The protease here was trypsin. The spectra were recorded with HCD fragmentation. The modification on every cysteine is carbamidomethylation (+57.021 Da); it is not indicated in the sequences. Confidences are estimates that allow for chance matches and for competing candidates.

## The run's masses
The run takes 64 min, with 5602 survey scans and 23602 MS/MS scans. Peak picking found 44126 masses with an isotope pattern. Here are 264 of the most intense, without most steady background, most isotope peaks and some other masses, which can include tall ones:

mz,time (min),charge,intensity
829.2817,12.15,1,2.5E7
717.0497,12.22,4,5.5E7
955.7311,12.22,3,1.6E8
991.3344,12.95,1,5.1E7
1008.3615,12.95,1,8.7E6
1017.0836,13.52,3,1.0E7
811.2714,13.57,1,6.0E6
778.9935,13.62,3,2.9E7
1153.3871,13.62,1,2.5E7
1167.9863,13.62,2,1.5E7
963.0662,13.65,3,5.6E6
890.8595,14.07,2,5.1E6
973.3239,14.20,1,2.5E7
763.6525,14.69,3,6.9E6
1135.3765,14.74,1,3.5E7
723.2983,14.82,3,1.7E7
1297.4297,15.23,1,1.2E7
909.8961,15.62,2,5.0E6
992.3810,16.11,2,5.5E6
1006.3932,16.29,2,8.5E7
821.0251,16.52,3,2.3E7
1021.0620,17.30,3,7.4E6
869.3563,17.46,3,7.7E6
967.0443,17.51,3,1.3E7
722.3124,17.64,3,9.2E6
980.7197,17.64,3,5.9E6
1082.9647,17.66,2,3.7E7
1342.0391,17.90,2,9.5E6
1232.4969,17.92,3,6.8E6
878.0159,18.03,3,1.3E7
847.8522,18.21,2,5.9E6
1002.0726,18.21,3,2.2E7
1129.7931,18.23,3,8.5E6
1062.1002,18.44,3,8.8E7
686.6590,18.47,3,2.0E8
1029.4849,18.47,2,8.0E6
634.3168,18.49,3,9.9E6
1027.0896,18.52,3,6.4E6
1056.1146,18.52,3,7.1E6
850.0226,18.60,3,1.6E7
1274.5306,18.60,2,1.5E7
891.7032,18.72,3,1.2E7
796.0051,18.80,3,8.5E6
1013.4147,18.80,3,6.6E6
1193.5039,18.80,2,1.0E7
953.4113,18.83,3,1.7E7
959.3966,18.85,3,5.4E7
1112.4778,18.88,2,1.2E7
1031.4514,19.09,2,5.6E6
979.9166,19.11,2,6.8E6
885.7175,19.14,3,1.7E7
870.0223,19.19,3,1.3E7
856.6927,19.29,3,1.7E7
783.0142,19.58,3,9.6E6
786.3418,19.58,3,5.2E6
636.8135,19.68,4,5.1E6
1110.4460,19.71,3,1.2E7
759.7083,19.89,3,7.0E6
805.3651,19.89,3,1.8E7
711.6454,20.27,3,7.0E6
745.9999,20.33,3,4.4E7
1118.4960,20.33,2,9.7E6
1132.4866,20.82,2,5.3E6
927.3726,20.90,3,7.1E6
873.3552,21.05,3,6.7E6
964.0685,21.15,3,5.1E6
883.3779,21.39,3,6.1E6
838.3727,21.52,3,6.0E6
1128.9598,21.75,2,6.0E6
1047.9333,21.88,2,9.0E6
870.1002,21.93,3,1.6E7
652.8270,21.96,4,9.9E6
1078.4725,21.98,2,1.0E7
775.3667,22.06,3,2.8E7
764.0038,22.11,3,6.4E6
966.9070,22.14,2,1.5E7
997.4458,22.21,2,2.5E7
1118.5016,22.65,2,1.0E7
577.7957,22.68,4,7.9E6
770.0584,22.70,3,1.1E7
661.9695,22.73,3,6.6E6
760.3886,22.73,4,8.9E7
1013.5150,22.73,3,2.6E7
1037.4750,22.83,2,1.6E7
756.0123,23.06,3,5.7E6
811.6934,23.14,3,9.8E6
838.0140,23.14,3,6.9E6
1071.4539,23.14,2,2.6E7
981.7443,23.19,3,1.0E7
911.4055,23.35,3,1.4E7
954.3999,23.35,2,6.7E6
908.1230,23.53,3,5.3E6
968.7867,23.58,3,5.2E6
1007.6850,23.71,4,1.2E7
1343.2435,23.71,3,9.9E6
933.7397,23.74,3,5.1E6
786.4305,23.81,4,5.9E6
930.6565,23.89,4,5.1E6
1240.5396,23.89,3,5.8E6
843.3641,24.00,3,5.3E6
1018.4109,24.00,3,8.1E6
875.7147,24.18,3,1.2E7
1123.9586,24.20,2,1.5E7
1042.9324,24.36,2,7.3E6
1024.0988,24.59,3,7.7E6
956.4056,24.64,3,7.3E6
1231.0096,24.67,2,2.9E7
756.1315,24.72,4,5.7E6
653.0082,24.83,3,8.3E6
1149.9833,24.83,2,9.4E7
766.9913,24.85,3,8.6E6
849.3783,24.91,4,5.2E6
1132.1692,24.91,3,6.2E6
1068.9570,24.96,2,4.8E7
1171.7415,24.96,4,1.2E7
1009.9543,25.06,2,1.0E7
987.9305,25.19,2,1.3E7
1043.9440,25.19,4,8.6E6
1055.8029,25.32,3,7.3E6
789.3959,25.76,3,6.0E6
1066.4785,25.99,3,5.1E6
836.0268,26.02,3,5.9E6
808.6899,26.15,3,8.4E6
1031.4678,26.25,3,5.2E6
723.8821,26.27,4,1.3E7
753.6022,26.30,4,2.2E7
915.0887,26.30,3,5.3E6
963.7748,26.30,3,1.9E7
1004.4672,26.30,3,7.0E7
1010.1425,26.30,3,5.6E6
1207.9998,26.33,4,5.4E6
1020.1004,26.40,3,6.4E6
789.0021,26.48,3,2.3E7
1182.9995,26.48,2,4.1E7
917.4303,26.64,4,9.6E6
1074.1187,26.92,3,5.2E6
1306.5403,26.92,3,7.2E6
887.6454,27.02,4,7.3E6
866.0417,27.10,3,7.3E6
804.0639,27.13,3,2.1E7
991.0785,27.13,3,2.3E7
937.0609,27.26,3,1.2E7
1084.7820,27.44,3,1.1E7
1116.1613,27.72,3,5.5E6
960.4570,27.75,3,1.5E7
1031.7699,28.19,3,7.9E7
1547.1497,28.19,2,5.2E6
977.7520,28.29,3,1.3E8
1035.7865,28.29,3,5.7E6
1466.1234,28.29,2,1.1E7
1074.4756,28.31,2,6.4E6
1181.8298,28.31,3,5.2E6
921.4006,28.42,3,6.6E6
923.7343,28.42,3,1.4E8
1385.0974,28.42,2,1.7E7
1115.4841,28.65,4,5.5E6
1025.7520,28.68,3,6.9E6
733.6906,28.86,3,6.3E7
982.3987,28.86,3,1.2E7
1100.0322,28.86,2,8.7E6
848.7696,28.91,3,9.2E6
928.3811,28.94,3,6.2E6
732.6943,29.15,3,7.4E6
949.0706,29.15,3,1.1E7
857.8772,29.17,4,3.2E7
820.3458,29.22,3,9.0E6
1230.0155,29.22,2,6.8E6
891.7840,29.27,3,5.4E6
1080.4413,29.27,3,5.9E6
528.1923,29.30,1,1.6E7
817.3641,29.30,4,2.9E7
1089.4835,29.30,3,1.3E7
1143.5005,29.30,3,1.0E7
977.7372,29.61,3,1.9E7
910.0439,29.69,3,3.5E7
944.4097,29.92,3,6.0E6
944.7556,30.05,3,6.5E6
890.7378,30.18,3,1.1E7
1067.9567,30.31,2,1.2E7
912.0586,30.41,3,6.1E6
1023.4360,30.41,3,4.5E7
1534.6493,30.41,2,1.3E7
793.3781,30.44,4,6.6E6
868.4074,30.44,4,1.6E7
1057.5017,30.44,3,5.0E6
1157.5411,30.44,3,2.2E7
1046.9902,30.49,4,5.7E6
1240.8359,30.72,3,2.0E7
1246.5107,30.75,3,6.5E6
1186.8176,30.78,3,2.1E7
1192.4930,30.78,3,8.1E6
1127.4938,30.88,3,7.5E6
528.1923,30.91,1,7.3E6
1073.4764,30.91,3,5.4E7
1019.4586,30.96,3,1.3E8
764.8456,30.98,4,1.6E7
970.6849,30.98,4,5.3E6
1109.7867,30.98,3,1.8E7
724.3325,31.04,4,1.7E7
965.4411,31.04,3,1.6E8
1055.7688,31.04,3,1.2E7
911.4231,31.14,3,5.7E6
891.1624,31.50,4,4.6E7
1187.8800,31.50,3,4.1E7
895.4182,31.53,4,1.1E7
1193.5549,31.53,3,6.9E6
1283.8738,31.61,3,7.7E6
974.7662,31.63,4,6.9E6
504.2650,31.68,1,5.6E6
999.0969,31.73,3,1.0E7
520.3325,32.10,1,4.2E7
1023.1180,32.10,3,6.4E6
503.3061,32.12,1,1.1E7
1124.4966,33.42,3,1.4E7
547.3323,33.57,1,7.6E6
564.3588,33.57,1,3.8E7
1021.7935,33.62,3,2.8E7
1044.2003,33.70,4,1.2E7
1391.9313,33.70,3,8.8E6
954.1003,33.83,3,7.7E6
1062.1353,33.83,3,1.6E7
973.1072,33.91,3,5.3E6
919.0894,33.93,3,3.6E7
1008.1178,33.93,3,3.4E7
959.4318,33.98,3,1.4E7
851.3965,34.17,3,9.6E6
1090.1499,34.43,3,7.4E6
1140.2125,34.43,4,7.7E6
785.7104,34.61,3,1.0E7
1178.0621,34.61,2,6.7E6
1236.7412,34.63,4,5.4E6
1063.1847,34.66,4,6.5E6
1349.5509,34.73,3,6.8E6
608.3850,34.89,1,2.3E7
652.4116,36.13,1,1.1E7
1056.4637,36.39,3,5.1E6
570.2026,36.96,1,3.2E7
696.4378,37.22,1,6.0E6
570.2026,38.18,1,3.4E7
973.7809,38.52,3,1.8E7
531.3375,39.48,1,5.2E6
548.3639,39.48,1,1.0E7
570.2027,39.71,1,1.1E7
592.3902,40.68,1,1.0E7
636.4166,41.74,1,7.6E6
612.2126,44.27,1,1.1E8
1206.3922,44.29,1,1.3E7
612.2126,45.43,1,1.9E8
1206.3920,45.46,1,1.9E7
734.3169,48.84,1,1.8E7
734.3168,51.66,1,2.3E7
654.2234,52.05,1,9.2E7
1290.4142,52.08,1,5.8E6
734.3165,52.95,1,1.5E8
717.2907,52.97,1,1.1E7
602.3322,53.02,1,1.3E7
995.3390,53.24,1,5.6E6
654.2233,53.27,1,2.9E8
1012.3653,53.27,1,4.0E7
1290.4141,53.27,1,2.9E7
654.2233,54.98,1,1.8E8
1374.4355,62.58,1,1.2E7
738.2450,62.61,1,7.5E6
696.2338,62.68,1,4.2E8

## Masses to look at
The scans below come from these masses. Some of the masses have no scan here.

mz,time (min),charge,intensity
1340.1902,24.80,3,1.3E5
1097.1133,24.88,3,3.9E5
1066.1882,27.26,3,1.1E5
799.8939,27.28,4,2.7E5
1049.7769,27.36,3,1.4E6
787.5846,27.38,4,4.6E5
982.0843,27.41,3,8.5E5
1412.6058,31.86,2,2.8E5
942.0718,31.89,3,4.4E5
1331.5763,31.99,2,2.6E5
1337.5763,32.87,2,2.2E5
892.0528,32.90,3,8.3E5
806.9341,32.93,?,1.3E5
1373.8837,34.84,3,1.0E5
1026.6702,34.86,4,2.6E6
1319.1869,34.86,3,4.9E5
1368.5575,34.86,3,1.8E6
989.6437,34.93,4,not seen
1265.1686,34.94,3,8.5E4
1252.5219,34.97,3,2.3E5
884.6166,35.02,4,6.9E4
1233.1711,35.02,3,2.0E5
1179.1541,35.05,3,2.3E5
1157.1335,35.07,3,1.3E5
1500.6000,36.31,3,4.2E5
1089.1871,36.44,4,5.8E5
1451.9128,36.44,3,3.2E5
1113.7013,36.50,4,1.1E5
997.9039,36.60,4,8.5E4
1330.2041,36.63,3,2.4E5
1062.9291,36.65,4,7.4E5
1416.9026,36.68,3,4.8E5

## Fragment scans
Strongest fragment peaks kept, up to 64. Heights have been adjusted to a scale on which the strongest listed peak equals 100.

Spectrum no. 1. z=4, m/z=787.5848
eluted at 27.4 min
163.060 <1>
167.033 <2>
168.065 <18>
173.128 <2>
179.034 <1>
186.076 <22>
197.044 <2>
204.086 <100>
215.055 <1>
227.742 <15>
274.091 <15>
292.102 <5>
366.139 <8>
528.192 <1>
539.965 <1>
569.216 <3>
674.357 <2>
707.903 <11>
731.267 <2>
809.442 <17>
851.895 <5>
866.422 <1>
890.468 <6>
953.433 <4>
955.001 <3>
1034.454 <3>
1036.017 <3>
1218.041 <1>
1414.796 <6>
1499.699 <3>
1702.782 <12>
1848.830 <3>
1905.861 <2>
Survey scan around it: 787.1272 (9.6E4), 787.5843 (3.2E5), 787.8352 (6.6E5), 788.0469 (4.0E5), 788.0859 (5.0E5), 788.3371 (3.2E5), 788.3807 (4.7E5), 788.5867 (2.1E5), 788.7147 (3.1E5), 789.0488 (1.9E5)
Possible sequences: no peptide assigned

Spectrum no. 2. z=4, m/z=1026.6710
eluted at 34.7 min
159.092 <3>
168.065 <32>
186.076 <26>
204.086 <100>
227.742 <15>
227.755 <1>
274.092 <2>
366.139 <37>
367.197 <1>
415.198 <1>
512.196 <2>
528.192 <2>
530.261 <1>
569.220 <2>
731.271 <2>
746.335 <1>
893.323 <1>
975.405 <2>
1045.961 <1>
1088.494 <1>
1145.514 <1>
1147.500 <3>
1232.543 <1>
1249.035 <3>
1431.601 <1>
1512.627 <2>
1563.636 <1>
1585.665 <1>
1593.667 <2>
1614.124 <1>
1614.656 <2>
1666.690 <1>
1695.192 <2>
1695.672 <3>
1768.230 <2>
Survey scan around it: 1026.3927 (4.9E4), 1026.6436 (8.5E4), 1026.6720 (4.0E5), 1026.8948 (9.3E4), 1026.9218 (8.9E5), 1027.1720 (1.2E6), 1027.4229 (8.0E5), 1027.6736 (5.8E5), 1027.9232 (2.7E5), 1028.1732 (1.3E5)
Possible sequences: {"LDWLGN[+2012.7454]CSGLNDESYGYK": "90%"}
Assignments: imm(W) (159.092), HexNAc-2H2O oxonium (168.065), HexNAc-H2O oxonium (186.076), HexNAc oxonium (204.086), HexHexNAc oxonium (366.139), y3 (367.197), b3 (415.198), HexHexNAcFuc oxonium (512.196), Hex2HexNAc oxonium (528.192), y4 (530.261), y6 (746.335), y8 (975.405), Y0(2+) (1045.961), y9 (1088.494), y10 (1145.514), Y1(2+) (1147.500), y11 (1232.543), Y2(2+) (1249.035), y14 (1563.636)

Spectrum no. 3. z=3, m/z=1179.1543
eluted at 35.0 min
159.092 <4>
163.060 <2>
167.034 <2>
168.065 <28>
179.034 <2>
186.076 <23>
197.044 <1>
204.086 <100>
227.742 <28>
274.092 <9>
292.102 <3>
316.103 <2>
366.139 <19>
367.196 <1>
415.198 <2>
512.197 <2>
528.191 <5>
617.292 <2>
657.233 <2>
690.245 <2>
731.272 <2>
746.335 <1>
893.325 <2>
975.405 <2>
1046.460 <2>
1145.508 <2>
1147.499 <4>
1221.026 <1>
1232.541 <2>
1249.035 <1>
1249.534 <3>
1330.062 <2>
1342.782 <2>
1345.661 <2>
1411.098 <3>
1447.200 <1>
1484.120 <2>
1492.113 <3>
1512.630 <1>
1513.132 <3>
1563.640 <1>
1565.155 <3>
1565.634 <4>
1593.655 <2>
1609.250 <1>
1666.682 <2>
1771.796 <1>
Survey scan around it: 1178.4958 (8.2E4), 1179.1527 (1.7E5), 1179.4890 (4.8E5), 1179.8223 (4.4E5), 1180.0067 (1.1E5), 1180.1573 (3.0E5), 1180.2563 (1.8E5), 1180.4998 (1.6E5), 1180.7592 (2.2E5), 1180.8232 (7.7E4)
Possible sequences: {"LDWLGNCSGLNDESYGYK plus an N-glycan near 1445 Da; its composition is open": "90%"}
Assignments: imm(W) (159.092), HexNAc-2H2O oxonium (168.065), HexNAc-H2O oxonium (186.076), HexNAc oxonium (204.086), HexHexNAc oxonium (366.139), y3 (367.196), b3 (415.198), HexHexNAcFuc oxonium (512.197), Hex2HexNAc oxonium (528.191), y5 (617.292), y6 (746.335), y8 (975.405), y10 (1145.508), Y1(2+) (1147.499), y11 (1232.541), Y2(2+) (1249.035), Y2(2+)+i (1249.534), Y3(2+) (1330.062), Y4(2+) (1411.098), Y5(2+) (1492.113), y14 (1563.640)

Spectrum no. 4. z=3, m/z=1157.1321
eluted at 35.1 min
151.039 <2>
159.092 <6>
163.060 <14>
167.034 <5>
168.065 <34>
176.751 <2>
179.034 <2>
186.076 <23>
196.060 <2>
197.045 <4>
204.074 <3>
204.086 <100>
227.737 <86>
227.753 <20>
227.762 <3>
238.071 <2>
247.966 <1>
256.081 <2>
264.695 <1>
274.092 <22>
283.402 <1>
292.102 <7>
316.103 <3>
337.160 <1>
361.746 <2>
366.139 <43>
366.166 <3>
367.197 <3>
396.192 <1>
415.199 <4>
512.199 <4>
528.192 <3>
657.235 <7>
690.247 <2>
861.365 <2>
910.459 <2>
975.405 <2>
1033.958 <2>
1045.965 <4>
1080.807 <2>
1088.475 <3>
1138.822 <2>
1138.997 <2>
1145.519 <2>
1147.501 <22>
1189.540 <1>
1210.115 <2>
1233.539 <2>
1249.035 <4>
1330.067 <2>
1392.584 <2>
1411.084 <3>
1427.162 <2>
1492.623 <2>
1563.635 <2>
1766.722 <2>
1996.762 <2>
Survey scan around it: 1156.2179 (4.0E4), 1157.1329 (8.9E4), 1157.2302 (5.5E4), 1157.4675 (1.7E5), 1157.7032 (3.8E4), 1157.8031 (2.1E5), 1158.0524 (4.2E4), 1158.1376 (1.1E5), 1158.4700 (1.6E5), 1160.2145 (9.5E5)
Possible sequences: {"LDWLGNCSGLNDESYGYK carrying about 1378 Da of N-glycan of unsettled composition": "90%"}
Assignments: imm(W) (159.092), HexNAc-2H2O oxonium (168.065), HexNAc-H2O oxonium (186.076), HexNAc oxonium (204.086), HexHexNAc oxonium (366.139), y3 (367.197), b3 (415.199), Hex2HexNAc oxonium (528.192), y7 (861.365), y8 (975.405), Y0(2+) (1045.965), y9 (1088.475), y10 (1145.519), Y1(2+) (1147.501), Y2(2+) (1249.035), Y3(2+) (1330.067), y12 (1392.584), Y4(2+) (1411.084), y14 (1563.635)

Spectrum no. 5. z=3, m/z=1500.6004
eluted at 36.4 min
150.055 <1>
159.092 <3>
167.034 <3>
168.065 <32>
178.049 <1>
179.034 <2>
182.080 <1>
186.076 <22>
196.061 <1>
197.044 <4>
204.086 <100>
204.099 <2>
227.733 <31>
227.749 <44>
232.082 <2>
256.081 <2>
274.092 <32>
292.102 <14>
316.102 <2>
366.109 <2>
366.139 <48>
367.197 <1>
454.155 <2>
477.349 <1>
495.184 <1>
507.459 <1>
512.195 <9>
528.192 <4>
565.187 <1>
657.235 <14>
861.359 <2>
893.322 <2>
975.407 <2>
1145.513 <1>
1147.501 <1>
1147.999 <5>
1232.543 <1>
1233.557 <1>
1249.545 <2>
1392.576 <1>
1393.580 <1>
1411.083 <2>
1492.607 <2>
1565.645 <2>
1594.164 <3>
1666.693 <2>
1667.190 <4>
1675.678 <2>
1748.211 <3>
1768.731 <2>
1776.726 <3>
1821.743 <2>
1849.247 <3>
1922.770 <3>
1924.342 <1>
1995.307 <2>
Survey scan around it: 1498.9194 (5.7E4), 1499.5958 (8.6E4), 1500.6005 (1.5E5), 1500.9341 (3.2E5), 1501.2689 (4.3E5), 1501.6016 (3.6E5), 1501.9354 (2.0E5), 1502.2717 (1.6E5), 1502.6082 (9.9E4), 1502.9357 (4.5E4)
Possible sequences: {"LDWLGNCSGLNDESYGYK with an N-glycan of about 2409 Da, composition not settled": "90%"}
Assignments: imm(W) (159.092), HexNAc-2H2O oxonium (168.065), HexNAc-H2O oxonium (186.076), HexNAc oxonium (204.086), NeuAc-H2O oxonium (274.092), NeuAc oxonium (292.102), HexHexNAc oxonium (366.139), y3 (367.197), HexHexNAcFuc oxonium (512.195), Hex2HexNAc oxonium (528.192), HexHexNAcNeuAc oxonium (657.235), y7 (861.359), y8 (975.407), y10 (1145.513), Y1(2+) (1147.501), y11 (1232.543), y11+i (1233.557), y12 (1392.576), y12+i (1393.580), Y4(2+) (1411.083)

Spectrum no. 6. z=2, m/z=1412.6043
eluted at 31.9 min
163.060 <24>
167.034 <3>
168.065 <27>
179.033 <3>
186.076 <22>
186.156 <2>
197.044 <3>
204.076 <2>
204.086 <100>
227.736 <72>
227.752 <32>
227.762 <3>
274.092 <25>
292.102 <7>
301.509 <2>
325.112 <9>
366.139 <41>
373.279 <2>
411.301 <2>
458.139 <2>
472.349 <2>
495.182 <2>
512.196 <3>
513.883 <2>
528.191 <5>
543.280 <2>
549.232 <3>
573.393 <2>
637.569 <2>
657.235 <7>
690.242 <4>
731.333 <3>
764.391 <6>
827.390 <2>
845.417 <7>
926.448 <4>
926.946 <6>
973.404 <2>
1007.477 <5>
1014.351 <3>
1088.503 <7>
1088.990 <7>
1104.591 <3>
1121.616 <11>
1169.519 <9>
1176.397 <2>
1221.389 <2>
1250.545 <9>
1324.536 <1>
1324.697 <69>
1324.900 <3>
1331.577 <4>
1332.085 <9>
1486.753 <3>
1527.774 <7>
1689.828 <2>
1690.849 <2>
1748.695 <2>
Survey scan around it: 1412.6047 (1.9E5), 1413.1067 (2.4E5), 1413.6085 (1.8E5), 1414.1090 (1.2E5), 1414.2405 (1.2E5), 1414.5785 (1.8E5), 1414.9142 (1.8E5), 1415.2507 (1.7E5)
Possible sequences: {"SAENFTVLIK plus an N-glycan near 1703 Da; its composition is open": "90%"}
Assignments: HexNAc-2H2O oxonium (168.065), HexNAc-H2O oxonium (186.076), HexNAc oxonium (204.086), HexHexNAc oxonium (366.139), y3 (373.279), y4 (472.349), Hex2HexNAc oxonium (528.191), b5 (549.232), y5 (573.393), b7-18 (731.333), Y2(2+) (764.391), b8-17 (845.417), Y4(2+) (926.448), Y4(2+)+i (926.946), Y5(2+) (1007.477), Y0 (1121.616), Y1 (1324.697), Y2 (1527.774), Y3 (1689.828)

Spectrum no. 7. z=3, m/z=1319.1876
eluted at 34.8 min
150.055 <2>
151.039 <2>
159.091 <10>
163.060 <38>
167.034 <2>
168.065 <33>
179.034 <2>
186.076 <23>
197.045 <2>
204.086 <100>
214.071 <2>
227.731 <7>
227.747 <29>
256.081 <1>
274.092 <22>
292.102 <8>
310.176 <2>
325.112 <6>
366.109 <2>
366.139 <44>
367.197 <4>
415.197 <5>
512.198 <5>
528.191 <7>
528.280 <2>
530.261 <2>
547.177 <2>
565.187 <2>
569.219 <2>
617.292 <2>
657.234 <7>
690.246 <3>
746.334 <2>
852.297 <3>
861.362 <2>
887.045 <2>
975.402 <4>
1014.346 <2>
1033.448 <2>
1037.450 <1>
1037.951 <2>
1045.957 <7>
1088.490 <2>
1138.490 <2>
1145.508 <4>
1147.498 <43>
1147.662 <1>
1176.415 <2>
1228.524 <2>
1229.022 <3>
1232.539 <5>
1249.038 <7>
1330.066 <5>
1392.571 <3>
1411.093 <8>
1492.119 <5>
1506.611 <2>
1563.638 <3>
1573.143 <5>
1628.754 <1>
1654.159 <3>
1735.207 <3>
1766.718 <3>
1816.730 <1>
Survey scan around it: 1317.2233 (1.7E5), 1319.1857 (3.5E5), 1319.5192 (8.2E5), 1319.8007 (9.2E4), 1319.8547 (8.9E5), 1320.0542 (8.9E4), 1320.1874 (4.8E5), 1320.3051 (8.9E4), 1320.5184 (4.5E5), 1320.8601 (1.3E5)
Possible sequences: {"LDWLGNCSGLNDESYGYK with an N-glycan of about 1865 Da, composition not settled": "90%"}
Assignments: imm(W) (159.091), HexNAc-2H2O oxonium (168.065), HexNAc-H2O oxonium (186.076), HexNAc oxonium (204.086), y2 (310.176), HexHexNAc oxonium (366.139), y3 (367.197), b3 (415.197), Hex2HexNAc oxonium (528.191), b4 (528.280), y4 (530.261), y5 (617.292), y6 (746.334), y7 (861.362), Y3(3+) (887.045), y8 (975.402), Y0(2+) (1045.957), y9 (1088.490), y10 (1145.508), Y1(2+) (1147.498), y11 (1232.539), Y2(2+) (1249.038), Y3(2+) (1330.066), y12 (1392.571), Y4(2+) (1411.093), Y5(2+) (1492.119), y13 (1506.611), y14 (1563.638)

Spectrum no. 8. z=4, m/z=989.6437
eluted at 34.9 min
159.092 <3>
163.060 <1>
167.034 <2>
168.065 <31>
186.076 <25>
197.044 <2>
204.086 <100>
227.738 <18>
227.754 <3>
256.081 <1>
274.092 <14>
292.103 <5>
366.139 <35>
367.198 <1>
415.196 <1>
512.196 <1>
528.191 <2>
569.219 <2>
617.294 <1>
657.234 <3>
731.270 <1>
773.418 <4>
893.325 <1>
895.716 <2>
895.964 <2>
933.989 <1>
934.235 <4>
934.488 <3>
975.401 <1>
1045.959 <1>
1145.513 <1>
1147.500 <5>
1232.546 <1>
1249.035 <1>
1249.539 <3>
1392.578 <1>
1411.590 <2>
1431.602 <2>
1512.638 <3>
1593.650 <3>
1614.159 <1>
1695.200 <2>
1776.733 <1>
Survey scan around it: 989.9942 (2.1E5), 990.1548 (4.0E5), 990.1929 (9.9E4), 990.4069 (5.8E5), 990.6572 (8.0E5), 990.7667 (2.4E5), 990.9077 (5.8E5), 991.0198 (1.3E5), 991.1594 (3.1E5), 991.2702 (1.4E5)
Possible sequences: {"LDWLGNCSGLNDESYGYK with an N-glycan of about 1865 Da, composition not settled": "90%"}
Assignments: imm(W) (159.092), HexNAc-2H2O oxonium (168.065), HexNAc-H2O oxonium (186.076), HexNAc oxonium (204.086), HexHexNAc oxonium (366.139), y3 (367.198), b3 (415.196), Hex2HexNAc oxonium (528.191), y5 (617.294), y8 (975.401), Y0(2+) (1045.959), y10 (1145.513), Y1(2+) (1147.500), y11 (1232.546), Y2(2+) (1249.035), Y2(2+)+i (1249.539), y12 (1392.578)

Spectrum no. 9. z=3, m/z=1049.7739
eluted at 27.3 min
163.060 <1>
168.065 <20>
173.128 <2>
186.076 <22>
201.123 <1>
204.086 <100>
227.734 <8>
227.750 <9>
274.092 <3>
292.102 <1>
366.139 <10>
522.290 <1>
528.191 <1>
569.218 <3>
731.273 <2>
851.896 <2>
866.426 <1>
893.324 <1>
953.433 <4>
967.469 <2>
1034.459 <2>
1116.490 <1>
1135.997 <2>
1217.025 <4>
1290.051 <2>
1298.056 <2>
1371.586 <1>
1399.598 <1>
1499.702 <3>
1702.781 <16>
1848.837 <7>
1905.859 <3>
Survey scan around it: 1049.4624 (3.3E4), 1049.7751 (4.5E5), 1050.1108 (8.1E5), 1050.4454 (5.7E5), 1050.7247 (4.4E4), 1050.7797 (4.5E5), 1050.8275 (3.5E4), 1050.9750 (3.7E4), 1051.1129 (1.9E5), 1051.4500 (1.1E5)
Possible sequences: {"SISNMTSQEFVEK carrying about 1648 Da of N-glycan of unsettled composition": "90%"}
Assignments: HexNAc-2H2O oxonium (168.065), a2 (173.128), HexNAc-H2O oxonium (186.076), b2 (201.123), HexNAc oxonium (204.086), HexHexNAc oxonium (366.139), y4 (522.290), Hex2HexNAc oxonium (528.191), Y1(2+) (851.896), y7 (866.426), Y2(2+) (953.433), y8 (967.469), Y3(2+) (1034.459), Y0 (1499.702), Y1 (1702.781), Y1+Fuc (1848.837), Y2 (1905.859)

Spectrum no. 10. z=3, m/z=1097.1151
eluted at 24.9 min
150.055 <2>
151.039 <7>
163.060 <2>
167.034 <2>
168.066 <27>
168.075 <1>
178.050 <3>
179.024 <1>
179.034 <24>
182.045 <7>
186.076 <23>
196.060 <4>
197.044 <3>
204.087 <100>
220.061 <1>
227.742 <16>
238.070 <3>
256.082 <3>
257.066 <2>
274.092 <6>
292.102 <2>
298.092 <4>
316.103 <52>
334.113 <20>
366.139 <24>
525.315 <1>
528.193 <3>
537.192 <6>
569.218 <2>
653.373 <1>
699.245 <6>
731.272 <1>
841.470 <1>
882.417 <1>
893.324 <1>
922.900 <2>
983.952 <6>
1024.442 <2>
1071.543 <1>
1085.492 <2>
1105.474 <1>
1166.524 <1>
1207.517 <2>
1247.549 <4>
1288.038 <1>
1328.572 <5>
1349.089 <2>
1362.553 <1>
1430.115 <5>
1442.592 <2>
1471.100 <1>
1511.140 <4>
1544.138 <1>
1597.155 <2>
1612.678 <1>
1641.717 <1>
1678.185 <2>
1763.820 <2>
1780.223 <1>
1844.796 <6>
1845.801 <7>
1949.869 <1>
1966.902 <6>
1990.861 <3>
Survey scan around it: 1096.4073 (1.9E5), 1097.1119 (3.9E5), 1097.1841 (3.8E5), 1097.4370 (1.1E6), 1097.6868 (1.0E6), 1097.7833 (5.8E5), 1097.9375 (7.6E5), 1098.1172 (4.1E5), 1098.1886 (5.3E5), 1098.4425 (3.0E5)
Possible sequences: no peptide assigned

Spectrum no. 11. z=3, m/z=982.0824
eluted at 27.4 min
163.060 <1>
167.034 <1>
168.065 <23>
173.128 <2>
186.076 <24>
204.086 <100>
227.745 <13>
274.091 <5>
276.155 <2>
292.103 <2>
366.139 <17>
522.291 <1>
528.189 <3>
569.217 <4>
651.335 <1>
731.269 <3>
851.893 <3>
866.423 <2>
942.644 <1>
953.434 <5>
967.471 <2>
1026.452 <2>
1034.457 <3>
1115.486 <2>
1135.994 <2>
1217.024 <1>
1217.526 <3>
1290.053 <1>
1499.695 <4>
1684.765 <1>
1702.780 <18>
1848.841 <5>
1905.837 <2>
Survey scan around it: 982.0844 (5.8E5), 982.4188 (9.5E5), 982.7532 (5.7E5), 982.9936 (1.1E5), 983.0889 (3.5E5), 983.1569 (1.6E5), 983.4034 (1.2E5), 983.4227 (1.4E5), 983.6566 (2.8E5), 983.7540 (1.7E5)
Possible sequences: {"SISNMTSQEFVEK carrying about 1445 Da of N-glycan of unsettled composition": "90%"}
Assignments: HexNAc-2H2O oxonium (168.065), a2 (173.128), HexNAc-H2O oxonium (186.076), HexNAc oxonium (204.086), y2 (276.155), HexHexNAc oxonium (366.139), y4 (522.291), Hex2HexNAc oxonium (528.189), y5 (651.335), Y1(2+) (851.893), y7 (866.423), Y2(2+) (953.434), y8 (967.471), Y3(2+) (1034.457), Y4(2+) (1115.486), Y0 (1499.695), Y1 (1702.780), Y1+Fuc (1848.841)

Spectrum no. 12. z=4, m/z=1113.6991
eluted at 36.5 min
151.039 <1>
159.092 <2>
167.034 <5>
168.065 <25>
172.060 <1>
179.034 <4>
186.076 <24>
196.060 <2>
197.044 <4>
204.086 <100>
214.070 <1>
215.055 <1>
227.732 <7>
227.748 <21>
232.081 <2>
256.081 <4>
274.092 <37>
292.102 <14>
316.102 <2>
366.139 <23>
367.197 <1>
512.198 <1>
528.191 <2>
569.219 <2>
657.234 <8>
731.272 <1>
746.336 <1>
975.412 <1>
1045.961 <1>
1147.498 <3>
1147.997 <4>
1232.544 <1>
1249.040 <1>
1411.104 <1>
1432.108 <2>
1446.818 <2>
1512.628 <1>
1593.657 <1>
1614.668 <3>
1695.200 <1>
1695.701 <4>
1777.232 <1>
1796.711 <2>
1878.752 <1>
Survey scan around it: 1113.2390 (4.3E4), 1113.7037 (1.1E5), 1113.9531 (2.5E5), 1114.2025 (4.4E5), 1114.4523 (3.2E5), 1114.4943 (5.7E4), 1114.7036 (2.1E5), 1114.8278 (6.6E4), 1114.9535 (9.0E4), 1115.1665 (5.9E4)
Possible sequences: {"LDWLGNCSGLNDESYGYK carrying about 2361 Da of N-glycan of unsettled composition": "90%"}
Assignments: imm(W) (159.092), HexNAc-2H2O oxonium (168.065), HexNAc-H2O oxonium (186.076), HexNAc oxonium (204.086), NeuAc-H2O oxonium (274.092), NeuAc oxonium (292.102), HexHexNAc oxonium (366.139), y3 (367.197), Hex2HexNAc oxonium (528.191), HexHexNAcNeuAc oxonium (657.234), y6 (746.336), y8 (975.412), Y0(2+) (1045.961), Y1(2+) (1147.498), Y1(2+)+i (1147.997), y11 (1232.544), Y2(2+) (1249.040), Y4(2+) (1411.104)

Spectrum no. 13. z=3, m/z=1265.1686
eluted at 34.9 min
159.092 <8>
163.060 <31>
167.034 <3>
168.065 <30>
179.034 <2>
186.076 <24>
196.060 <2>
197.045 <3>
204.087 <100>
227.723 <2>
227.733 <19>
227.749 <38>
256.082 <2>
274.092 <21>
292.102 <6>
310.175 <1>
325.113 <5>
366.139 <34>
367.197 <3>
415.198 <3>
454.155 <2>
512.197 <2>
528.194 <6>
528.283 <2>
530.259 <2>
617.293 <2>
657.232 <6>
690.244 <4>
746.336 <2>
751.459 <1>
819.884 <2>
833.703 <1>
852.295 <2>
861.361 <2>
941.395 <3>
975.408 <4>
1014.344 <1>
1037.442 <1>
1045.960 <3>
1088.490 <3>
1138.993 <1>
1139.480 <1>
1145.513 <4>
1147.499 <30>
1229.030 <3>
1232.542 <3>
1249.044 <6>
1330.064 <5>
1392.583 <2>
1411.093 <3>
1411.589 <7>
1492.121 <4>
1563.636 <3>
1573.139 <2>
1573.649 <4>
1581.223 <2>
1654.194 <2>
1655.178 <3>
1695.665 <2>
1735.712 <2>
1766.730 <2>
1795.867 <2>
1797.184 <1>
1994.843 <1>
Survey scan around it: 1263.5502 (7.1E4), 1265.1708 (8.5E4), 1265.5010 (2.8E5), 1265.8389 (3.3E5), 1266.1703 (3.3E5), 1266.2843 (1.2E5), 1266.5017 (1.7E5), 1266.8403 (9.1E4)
Possible sequences: {"LDWLGNCSGLNDESYGYK carrying about 1703 Da of N-glycan of unsettled composition": "90%"}
Assignments: imm(W) (159.092), HexNAc-2H2O oxonium (168.065), HexNAc-H2O oxonium (186.076), HexNAc oxonium (204.087), y2 (310.175), HexHexNAc oxonium (366.139), y3 (367.197), b3 (415.198), Hex2HexNAc oxonium (528.194), b4 (528.283), y4 (530.259), y5 (617.293), y6 (746.336), y7 (861.361), y8 (975.408), Y0(2+) (1045.960), y9 (1088.490), y10 (1145.513), Y1(2+) (1147.499), y11 (1232.542), Y2(2+) (1249.044), Y3(2+) (1330.064), y12 (1392.583), Y4(2+) (1411.093), Y4(2+)+i (1411.589), Y5(2+) (1492.121), y14 (1563.636)

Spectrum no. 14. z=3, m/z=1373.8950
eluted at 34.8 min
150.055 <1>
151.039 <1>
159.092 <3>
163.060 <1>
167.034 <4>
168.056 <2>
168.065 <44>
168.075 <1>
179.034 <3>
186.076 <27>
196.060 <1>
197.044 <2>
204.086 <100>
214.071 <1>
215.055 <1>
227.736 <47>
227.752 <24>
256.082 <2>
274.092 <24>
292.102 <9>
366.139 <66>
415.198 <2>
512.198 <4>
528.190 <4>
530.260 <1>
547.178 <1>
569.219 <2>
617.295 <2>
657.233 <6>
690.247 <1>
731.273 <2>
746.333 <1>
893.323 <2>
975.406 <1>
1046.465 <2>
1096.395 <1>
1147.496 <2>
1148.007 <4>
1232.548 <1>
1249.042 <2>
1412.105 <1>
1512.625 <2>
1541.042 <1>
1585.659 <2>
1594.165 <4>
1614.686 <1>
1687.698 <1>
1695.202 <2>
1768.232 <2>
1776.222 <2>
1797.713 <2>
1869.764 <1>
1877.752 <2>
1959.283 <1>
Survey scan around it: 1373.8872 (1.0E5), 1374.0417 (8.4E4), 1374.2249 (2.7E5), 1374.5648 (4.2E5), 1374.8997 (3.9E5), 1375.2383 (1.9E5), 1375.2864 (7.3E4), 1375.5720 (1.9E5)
Possible sequences: {"LDWLGNCSGLNDESYGYK, glycosylated (about 2029 Da of glycan, composition uncertain)": "90%"}
Assignments: imm(W) (159.092), HexNAc-2H2O oxonium (168.065), HexNAc-H2O oxonium (186.076), HexNAc oxonium (204.086), HexHexNAc oxonium (366.139), b3 (415.198), Hex2HexNAc oxonium (528.190), y4 (530.260), y5 (617.295), y6 (746.333), y8 (975.406), Y1(2+) (1147.496), Y1(2+)+i (1148.007), y11 (1232.548), Y2(2+) (1249.042)

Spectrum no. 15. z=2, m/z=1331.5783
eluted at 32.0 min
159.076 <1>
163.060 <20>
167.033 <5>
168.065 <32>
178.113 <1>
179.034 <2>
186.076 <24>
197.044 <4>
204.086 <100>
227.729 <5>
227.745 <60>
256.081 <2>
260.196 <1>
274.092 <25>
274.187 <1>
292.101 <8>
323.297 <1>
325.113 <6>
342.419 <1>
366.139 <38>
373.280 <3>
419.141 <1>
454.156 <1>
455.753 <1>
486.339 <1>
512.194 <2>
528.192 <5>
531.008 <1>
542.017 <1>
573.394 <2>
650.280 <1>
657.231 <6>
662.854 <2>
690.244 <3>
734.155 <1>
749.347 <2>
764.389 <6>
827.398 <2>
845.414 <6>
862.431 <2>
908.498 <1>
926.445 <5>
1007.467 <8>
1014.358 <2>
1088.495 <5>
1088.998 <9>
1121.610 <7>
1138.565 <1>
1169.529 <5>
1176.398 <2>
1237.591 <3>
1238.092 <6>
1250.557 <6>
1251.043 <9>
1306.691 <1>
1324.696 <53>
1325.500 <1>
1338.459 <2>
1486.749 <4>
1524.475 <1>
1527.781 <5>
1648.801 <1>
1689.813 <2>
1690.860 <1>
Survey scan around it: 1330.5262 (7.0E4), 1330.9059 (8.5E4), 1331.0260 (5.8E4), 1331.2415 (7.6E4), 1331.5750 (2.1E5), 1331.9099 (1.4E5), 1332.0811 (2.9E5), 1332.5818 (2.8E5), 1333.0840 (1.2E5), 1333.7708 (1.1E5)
Possible sequences: {"SAENFTVLIK plus an N-glycan near 1541 Da; its composition is open": "90%"}
Assignments: b2 (159.076), HexNAc-2H2O oxonium (168.065), HexNAc-H2O oxonium (186.076), HexNAc oxonium (204.086), y2 (260.196), HexHexNAc oxonium (366.139), y3 (373.280), Hex2HexNAc oxonium (528.192), y5 (573.394), b6 (650.280), Y1(2+) (662.854), b7 (749.347), Y2(2+) (764.389), b8-17 (845.414), b8 (862.431), Y4(2+) (926.445), Y5(2+) (1007.467), Y0 (1121.610), Y1 (1324.696), Y2 (1527.781), Y3 (1689.813)

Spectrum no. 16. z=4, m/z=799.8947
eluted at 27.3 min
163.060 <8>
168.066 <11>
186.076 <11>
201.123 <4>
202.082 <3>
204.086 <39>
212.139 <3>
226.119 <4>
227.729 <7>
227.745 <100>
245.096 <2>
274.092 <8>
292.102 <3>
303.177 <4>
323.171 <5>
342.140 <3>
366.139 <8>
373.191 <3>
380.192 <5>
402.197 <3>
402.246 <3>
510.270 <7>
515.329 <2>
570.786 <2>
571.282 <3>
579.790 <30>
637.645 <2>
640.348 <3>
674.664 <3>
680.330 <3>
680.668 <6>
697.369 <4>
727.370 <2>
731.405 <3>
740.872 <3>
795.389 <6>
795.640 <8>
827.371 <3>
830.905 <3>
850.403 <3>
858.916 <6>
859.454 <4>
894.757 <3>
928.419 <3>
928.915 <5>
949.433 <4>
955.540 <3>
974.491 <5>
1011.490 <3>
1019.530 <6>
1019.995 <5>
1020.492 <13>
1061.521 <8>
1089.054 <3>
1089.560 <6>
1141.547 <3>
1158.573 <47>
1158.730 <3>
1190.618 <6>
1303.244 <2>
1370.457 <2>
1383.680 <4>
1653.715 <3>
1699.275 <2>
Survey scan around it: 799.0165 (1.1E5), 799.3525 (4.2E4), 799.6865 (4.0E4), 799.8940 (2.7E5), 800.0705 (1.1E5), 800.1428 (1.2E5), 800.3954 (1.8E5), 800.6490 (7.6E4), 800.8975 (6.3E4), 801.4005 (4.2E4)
Possible sequences: {"ISNSASSSGTGAPM[+15.9949]KPAVGPPQPSDQDTLVQR": "90%"}
Assignments: b2 (201.123), int(GAP) (226.119), y2 (303.177), int(PPQ) (323.171), int(PM[+15.9949]K) (373.191), int(GPPQ) (380.192), b4 (402.197), y3 (402.246), y4 (515.329), y10-18(2+) (570.786), y10-17(2+) (571.282), y10(2+) (579.790), int(PM[+15.9949]KPAV) (640.348), y6 (731.405), y13(2+) (740.872), precursor-18(4+) (795.389), precursor-17(4+) (795.640), b19-17(2+) (850.403), b19(2+) (858.916), y7 (859.454), y8 (974.491), b22-17(2+) (1011.490), b22(2+) (1019.995), y9 (1061.521), y20(2+) (1089.054), y20(2+)+i (1089.560), y10-17 (1141.547), y10 (1158.573), y12 (1383.680)

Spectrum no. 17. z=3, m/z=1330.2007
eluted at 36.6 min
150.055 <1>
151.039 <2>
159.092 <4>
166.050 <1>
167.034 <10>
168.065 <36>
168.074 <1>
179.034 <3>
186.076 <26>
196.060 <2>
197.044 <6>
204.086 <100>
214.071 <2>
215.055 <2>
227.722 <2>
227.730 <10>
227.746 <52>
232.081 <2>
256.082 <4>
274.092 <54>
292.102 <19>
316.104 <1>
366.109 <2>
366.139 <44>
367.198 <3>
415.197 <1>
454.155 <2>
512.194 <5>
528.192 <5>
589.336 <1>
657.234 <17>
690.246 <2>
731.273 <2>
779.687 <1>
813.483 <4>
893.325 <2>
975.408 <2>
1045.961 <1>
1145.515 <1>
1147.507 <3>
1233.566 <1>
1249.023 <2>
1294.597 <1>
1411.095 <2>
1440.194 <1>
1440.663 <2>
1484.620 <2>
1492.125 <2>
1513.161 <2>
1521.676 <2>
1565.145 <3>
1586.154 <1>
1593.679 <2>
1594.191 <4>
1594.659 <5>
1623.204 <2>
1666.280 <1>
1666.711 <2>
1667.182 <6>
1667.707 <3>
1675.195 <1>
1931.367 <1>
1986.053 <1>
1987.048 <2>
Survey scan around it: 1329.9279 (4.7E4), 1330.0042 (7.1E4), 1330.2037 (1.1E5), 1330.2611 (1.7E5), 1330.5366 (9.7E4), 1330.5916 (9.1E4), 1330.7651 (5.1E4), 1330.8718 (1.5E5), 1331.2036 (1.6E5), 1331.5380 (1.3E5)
Possible sequences: {"LDWLGN[+1897.6821]CSGLNDESYGYK": "90%"}
Assignments: imm(W) (159.092), HexNAc-2H2O oxonium (168.065), HexNAc-H2O oxonium (186.076), HexNAc oxonium (204.086), NeuAc-H2O oxonium (274.092), NeuAc oxonium (292.102), HexHexNAc oxonium (366.139), y3 (367.198), b3 (415.197), HexHexNAcFuc oxonium (512.194), Hex2HexNAc oxonium (528.192), HexHexNAcNeuAc oxonium (657.234), y8 (975.408), Y0(2+) (1045.961), y10 (1145.515), Y1(2+) (1147.507), Y2(2+) (1249.023), Y4(2+) (1411.095), Y5(2+) (1492.125)

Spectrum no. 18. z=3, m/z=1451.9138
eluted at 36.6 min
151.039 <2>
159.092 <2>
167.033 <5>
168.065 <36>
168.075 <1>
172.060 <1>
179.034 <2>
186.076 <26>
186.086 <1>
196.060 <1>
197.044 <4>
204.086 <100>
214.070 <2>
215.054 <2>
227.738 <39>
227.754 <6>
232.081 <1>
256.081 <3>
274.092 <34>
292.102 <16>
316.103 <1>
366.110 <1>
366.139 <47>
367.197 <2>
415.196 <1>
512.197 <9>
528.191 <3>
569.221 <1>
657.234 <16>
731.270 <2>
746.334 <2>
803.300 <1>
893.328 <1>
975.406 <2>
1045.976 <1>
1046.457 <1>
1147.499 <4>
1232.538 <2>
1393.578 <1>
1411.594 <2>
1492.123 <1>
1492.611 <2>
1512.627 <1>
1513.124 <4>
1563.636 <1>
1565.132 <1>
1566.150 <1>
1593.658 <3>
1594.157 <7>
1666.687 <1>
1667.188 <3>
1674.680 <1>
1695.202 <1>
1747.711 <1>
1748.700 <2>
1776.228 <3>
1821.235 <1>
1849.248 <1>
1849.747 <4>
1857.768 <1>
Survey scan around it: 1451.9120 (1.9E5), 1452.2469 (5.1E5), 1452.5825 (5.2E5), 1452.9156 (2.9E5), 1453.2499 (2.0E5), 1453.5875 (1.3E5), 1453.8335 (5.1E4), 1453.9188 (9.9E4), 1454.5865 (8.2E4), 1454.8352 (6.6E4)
Possible sequences: {"LDWLGN[+2262.8143]CSGLNDESYGYK": "90%"}
Assignments: imm(W) (159.092), HexNAc-2H2O oxonium (168.065), HexNAc-H2O oxonium (186.076), HexNAc oxonium (204.086), NeuAc-H2O oxonium (274.092), NeuAc oxonium (292.102), HexHexNAc oxonium (366.139), y3 (367.197), b3 (415.196), HexHexNAcFuc oxonium (512.197), Hex2HexNAc oxonium (528.191), HexHexNAcNeuAc oxonium (657.234), y6 (746.334), y8 (975.406), Y1(2+) (1147.499), y11 (1232.538), Y5(2+) (1492.123), Y5(2+)+i (1492.611), y14 (1563.636)

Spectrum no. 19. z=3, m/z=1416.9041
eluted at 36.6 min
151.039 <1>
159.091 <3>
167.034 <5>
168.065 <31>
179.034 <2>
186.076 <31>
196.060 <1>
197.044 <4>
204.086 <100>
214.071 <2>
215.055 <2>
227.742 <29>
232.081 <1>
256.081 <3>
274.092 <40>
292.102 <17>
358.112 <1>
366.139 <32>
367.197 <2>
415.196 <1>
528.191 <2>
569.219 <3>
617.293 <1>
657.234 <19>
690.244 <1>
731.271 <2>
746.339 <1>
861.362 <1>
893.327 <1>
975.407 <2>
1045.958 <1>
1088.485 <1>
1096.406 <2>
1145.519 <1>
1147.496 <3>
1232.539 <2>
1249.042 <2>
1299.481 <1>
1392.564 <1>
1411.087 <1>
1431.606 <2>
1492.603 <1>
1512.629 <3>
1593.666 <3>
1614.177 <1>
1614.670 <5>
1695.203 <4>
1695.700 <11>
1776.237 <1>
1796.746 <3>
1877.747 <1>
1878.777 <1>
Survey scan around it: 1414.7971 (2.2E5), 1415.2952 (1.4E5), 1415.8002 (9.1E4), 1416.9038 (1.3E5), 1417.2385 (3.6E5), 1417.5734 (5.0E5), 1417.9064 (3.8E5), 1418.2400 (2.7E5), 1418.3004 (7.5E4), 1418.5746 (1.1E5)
Possible sequences: {"LDWLGN[+2157.7830]CSGLNDESYGYK": "90%"}
Assignments: imm(W) (159.091), HexNAc-2H2O oxonium (168.065), HexNAc-H2O oxonium (186.076), HexNAc oxonium (204.086), NeuAc-H2O oxonium (274.092), NeuAc oxonium (292.102), HexHexNAc oxonium (366.139), y3 (367.197), b3 (415.196), Hex2HexNAc oxonium (528.191), y5 (617.293), HexHexNAcNeuAc oxonium (657.234), y6 (746.339), y7 (861.362), y8 (975.407), Y0(2+) (1045.958), y9 (1088.485), y10 (1145.519), Y1(2+) (1147.496), y11 (1232.539), Y2(2+) (1249.042), y12 (1392.564), Y4(2+) (1411.087)

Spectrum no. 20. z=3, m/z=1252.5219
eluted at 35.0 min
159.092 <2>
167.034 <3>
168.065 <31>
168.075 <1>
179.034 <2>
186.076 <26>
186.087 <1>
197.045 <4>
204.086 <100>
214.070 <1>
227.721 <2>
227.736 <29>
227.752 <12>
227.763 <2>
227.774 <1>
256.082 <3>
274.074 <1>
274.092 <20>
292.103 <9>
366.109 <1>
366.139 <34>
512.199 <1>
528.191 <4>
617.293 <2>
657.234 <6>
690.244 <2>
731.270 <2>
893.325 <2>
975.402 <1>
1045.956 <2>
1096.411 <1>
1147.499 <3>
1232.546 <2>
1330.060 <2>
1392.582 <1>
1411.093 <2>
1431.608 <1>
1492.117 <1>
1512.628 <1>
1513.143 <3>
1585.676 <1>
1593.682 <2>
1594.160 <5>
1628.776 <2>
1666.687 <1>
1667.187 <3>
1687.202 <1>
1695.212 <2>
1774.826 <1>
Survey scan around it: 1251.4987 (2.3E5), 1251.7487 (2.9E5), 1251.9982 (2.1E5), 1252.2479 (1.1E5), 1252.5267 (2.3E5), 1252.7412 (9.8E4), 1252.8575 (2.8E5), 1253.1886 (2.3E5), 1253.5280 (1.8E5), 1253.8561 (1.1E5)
Possible sequences: {"LDWLGNCSGLNDESYGYK with an N-glycan of about 1664 Da, composition not settled, taking the precursor as the M+1 isotope peak": "90%"}
Assignments: imm(W) (159.092), HexNAc-2H2O oxonium (168.065), HexNAc-H2O oxonium (186.076), HexNAc oxonium (204.086), HexHexNAc oxonium (366.139), Hex2HexNAc oxonium (528.191), y5 (617.293), y8 (975.402), Y0(2+) (1045.956), Y1(2+) (1147.499), y11 (1232.546), Y3(2+) (1330.060), y12 (1392.582), Y4(2+) (1411.093), Y5(2+) (1492.117)

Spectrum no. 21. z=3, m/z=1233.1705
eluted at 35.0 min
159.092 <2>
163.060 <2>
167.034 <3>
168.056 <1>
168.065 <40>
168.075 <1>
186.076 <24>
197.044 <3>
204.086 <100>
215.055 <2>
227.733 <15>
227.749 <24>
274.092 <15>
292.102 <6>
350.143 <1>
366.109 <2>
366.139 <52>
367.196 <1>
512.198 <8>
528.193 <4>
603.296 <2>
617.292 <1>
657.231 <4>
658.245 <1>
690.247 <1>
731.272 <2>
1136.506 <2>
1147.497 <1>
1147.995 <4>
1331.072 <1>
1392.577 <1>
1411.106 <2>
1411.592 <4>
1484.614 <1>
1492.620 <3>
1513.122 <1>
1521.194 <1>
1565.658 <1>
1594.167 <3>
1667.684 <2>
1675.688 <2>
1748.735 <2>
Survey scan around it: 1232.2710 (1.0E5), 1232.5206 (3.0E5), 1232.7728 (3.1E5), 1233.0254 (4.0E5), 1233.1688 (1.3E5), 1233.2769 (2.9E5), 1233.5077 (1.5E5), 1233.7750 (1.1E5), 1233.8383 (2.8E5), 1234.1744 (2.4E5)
Possible sequences: no peptide assigned

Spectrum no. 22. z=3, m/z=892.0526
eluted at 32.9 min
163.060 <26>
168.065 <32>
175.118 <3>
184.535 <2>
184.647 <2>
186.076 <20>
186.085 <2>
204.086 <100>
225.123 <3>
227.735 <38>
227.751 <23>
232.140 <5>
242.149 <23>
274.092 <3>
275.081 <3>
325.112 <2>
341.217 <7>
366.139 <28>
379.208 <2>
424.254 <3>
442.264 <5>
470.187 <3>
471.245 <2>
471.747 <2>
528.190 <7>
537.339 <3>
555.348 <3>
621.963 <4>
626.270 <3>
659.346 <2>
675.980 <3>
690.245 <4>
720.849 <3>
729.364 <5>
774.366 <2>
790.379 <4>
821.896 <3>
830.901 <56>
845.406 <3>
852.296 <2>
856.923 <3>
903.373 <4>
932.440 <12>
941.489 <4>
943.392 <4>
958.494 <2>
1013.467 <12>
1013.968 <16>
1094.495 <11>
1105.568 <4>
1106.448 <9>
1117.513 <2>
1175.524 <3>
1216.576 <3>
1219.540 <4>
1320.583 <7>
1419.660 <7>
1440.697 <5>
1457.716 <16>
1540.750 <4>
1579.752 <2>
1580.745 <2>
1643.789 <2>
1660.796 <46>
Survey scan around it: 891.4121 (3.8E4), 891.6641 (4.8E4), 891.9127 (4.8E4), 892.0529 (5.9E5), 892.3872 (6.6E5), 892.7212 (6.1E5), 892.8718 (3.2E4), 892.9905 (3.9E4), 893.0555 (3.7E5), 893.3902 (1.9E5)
Possible sequences: {"LQVTLYNCSFGR plus an N-glycan near 1216 Da; its composition is open": "90%"}
Assignments: HexNAc-2H2O oxonium (168.065), y1 (175.118), HexNAc-H2O oxonium (186.076), HexNAc oxonium (204.086), b2-17 (225.123), y2 (232.140), b2 (242.149), int(NC) (275.081), b3 (341.217), HexHexNAc oxonium (366.139), y3 (379.208), b4-18 (424.254), b4 (442.264), Hex2HexNAc oxonium (528.190), b5-18 (537.339), b5 (555.348), Y2(3+) (621.963), y5 (626.270), Y3(3+) (675.980), Y0(2+) (729.364), Y1(2+) (830.901), y7 (903.373), Y2(2+) (932.440), Y3(2+) (1013.467), Y3(2+)+i (1013.968), Y4(2+) (1094.495), y9 (1117.513), Y5(2+) (1175.524), y10 (1216.576), Y0 (1457.716), Y1 (1660.796)

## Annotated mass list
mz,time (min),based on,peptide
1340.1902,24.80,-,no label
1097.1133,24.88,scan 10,no label
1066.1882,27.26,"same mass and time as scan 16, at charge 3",ISNSASSSGTGAPM[+15.9949]KPAVGPPQPSDQDTLVQR
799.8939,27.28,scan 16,ISNSASSSGTGAPM[+15.9949]KPAVGPPQPSDQDTLVQR
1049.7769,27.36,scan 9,"SISNMTSQEFVEK, glycosylated (about 1648 Da of glycan, composition uncertain)"
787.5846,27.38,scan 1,no label
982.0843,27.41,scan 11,"SISNMTSQEFVEK, glycosylated (about 1445 Da of glycan, composition uncertain)"
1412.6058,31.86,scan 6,"SAENFTVLIK with an N-glycan of about 1703 Da, composition not settled"
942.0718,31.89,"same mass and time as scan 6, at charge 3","SAENFTVLIK with an N-glycan of about 1703 Da, composition not settled"
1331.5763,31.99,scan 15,SAENFTVLIK carrying about 1541 Da of N-glycan of unsettled composition
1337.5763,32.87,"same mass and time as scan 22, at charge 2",LQVTLYNCSFGR carrying about 1216 Da of N-glycan of unsettled composition
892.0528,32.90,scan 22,"LQVTLYNCSFGR, glycosylated (about 1216 Da of glycan, composition uncertain)"
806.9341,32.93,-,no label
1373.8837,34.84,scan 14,LDWLGNCSGLNDESYGYK carrying about 2029 Da of N-glycan of unsettled composition
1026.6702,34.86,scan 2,LDWLGN[+2012.7454]CSGLNDESYGYK
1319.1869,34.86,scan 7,LDWLGNCSGLNDESYGYK plus an N-glycan near 1865 Da; its composition is open
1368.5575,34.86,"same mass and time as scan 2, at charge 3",LDWLGN[+2012.7454]CSGLNDESYGYK
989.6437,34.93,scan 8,"LDWLGNCSGLNDESYGYK, glycosylated (about 1865 Da of glycan, composition uncertain)"
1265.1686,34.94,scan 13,"LDWLGNCSGLNDESYGYK with an N-glycan of about 1703 Da, composition not settled"
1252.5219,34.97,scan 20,"LDWLGNCSGLNDESYGYK with an N-glycan of about 1664 Da, composition not settled, taking the precursor as the M+1 isotope peak"
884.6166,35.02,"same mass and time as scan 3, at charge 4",LDWLGNCSGLNDESYGYK plus an N-glycan near 1445 Da; its composition is open
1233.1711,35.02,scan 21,no label
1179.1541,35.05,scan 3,"LDWLGNCSGLNDESYGYK, glycosylated (about 1445 Da of glycan, composition uncertain)"
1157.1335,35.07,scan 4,"LDWLGNCSGLNDESYGYK, glycosylated (about 1378 Da of glycan, composition uncertain)"
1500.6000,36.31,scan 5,LDWLGNCSGLNDESYGYK carrying about 2409 Da of N-glycan of unsettled composition
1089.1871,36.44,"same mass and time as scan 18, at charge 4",LDWLGN[+2262.8143]CSGLNDESYGYK
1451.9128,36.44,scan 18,LDWLGN[+2262.8143]CSGLNDESYGYK
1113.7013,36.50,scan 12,LDWLGNCSGLNDESYGYK plus an N-glycan near 2361 Da; its composition is open
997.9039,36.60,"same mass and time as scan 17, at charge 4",LDWLGN[+1897.6821]CSGLNDESYGYK
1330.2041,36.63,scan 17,LDWLGN[+1897.6821]CSGLNDESYGYK
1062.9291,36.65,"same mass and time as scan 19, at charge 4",LDWLGN[+2157.7830]CSGLNDESYGYK
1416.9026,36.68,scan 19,LDWLGN[+2157.7830]CSGLNDESYGYK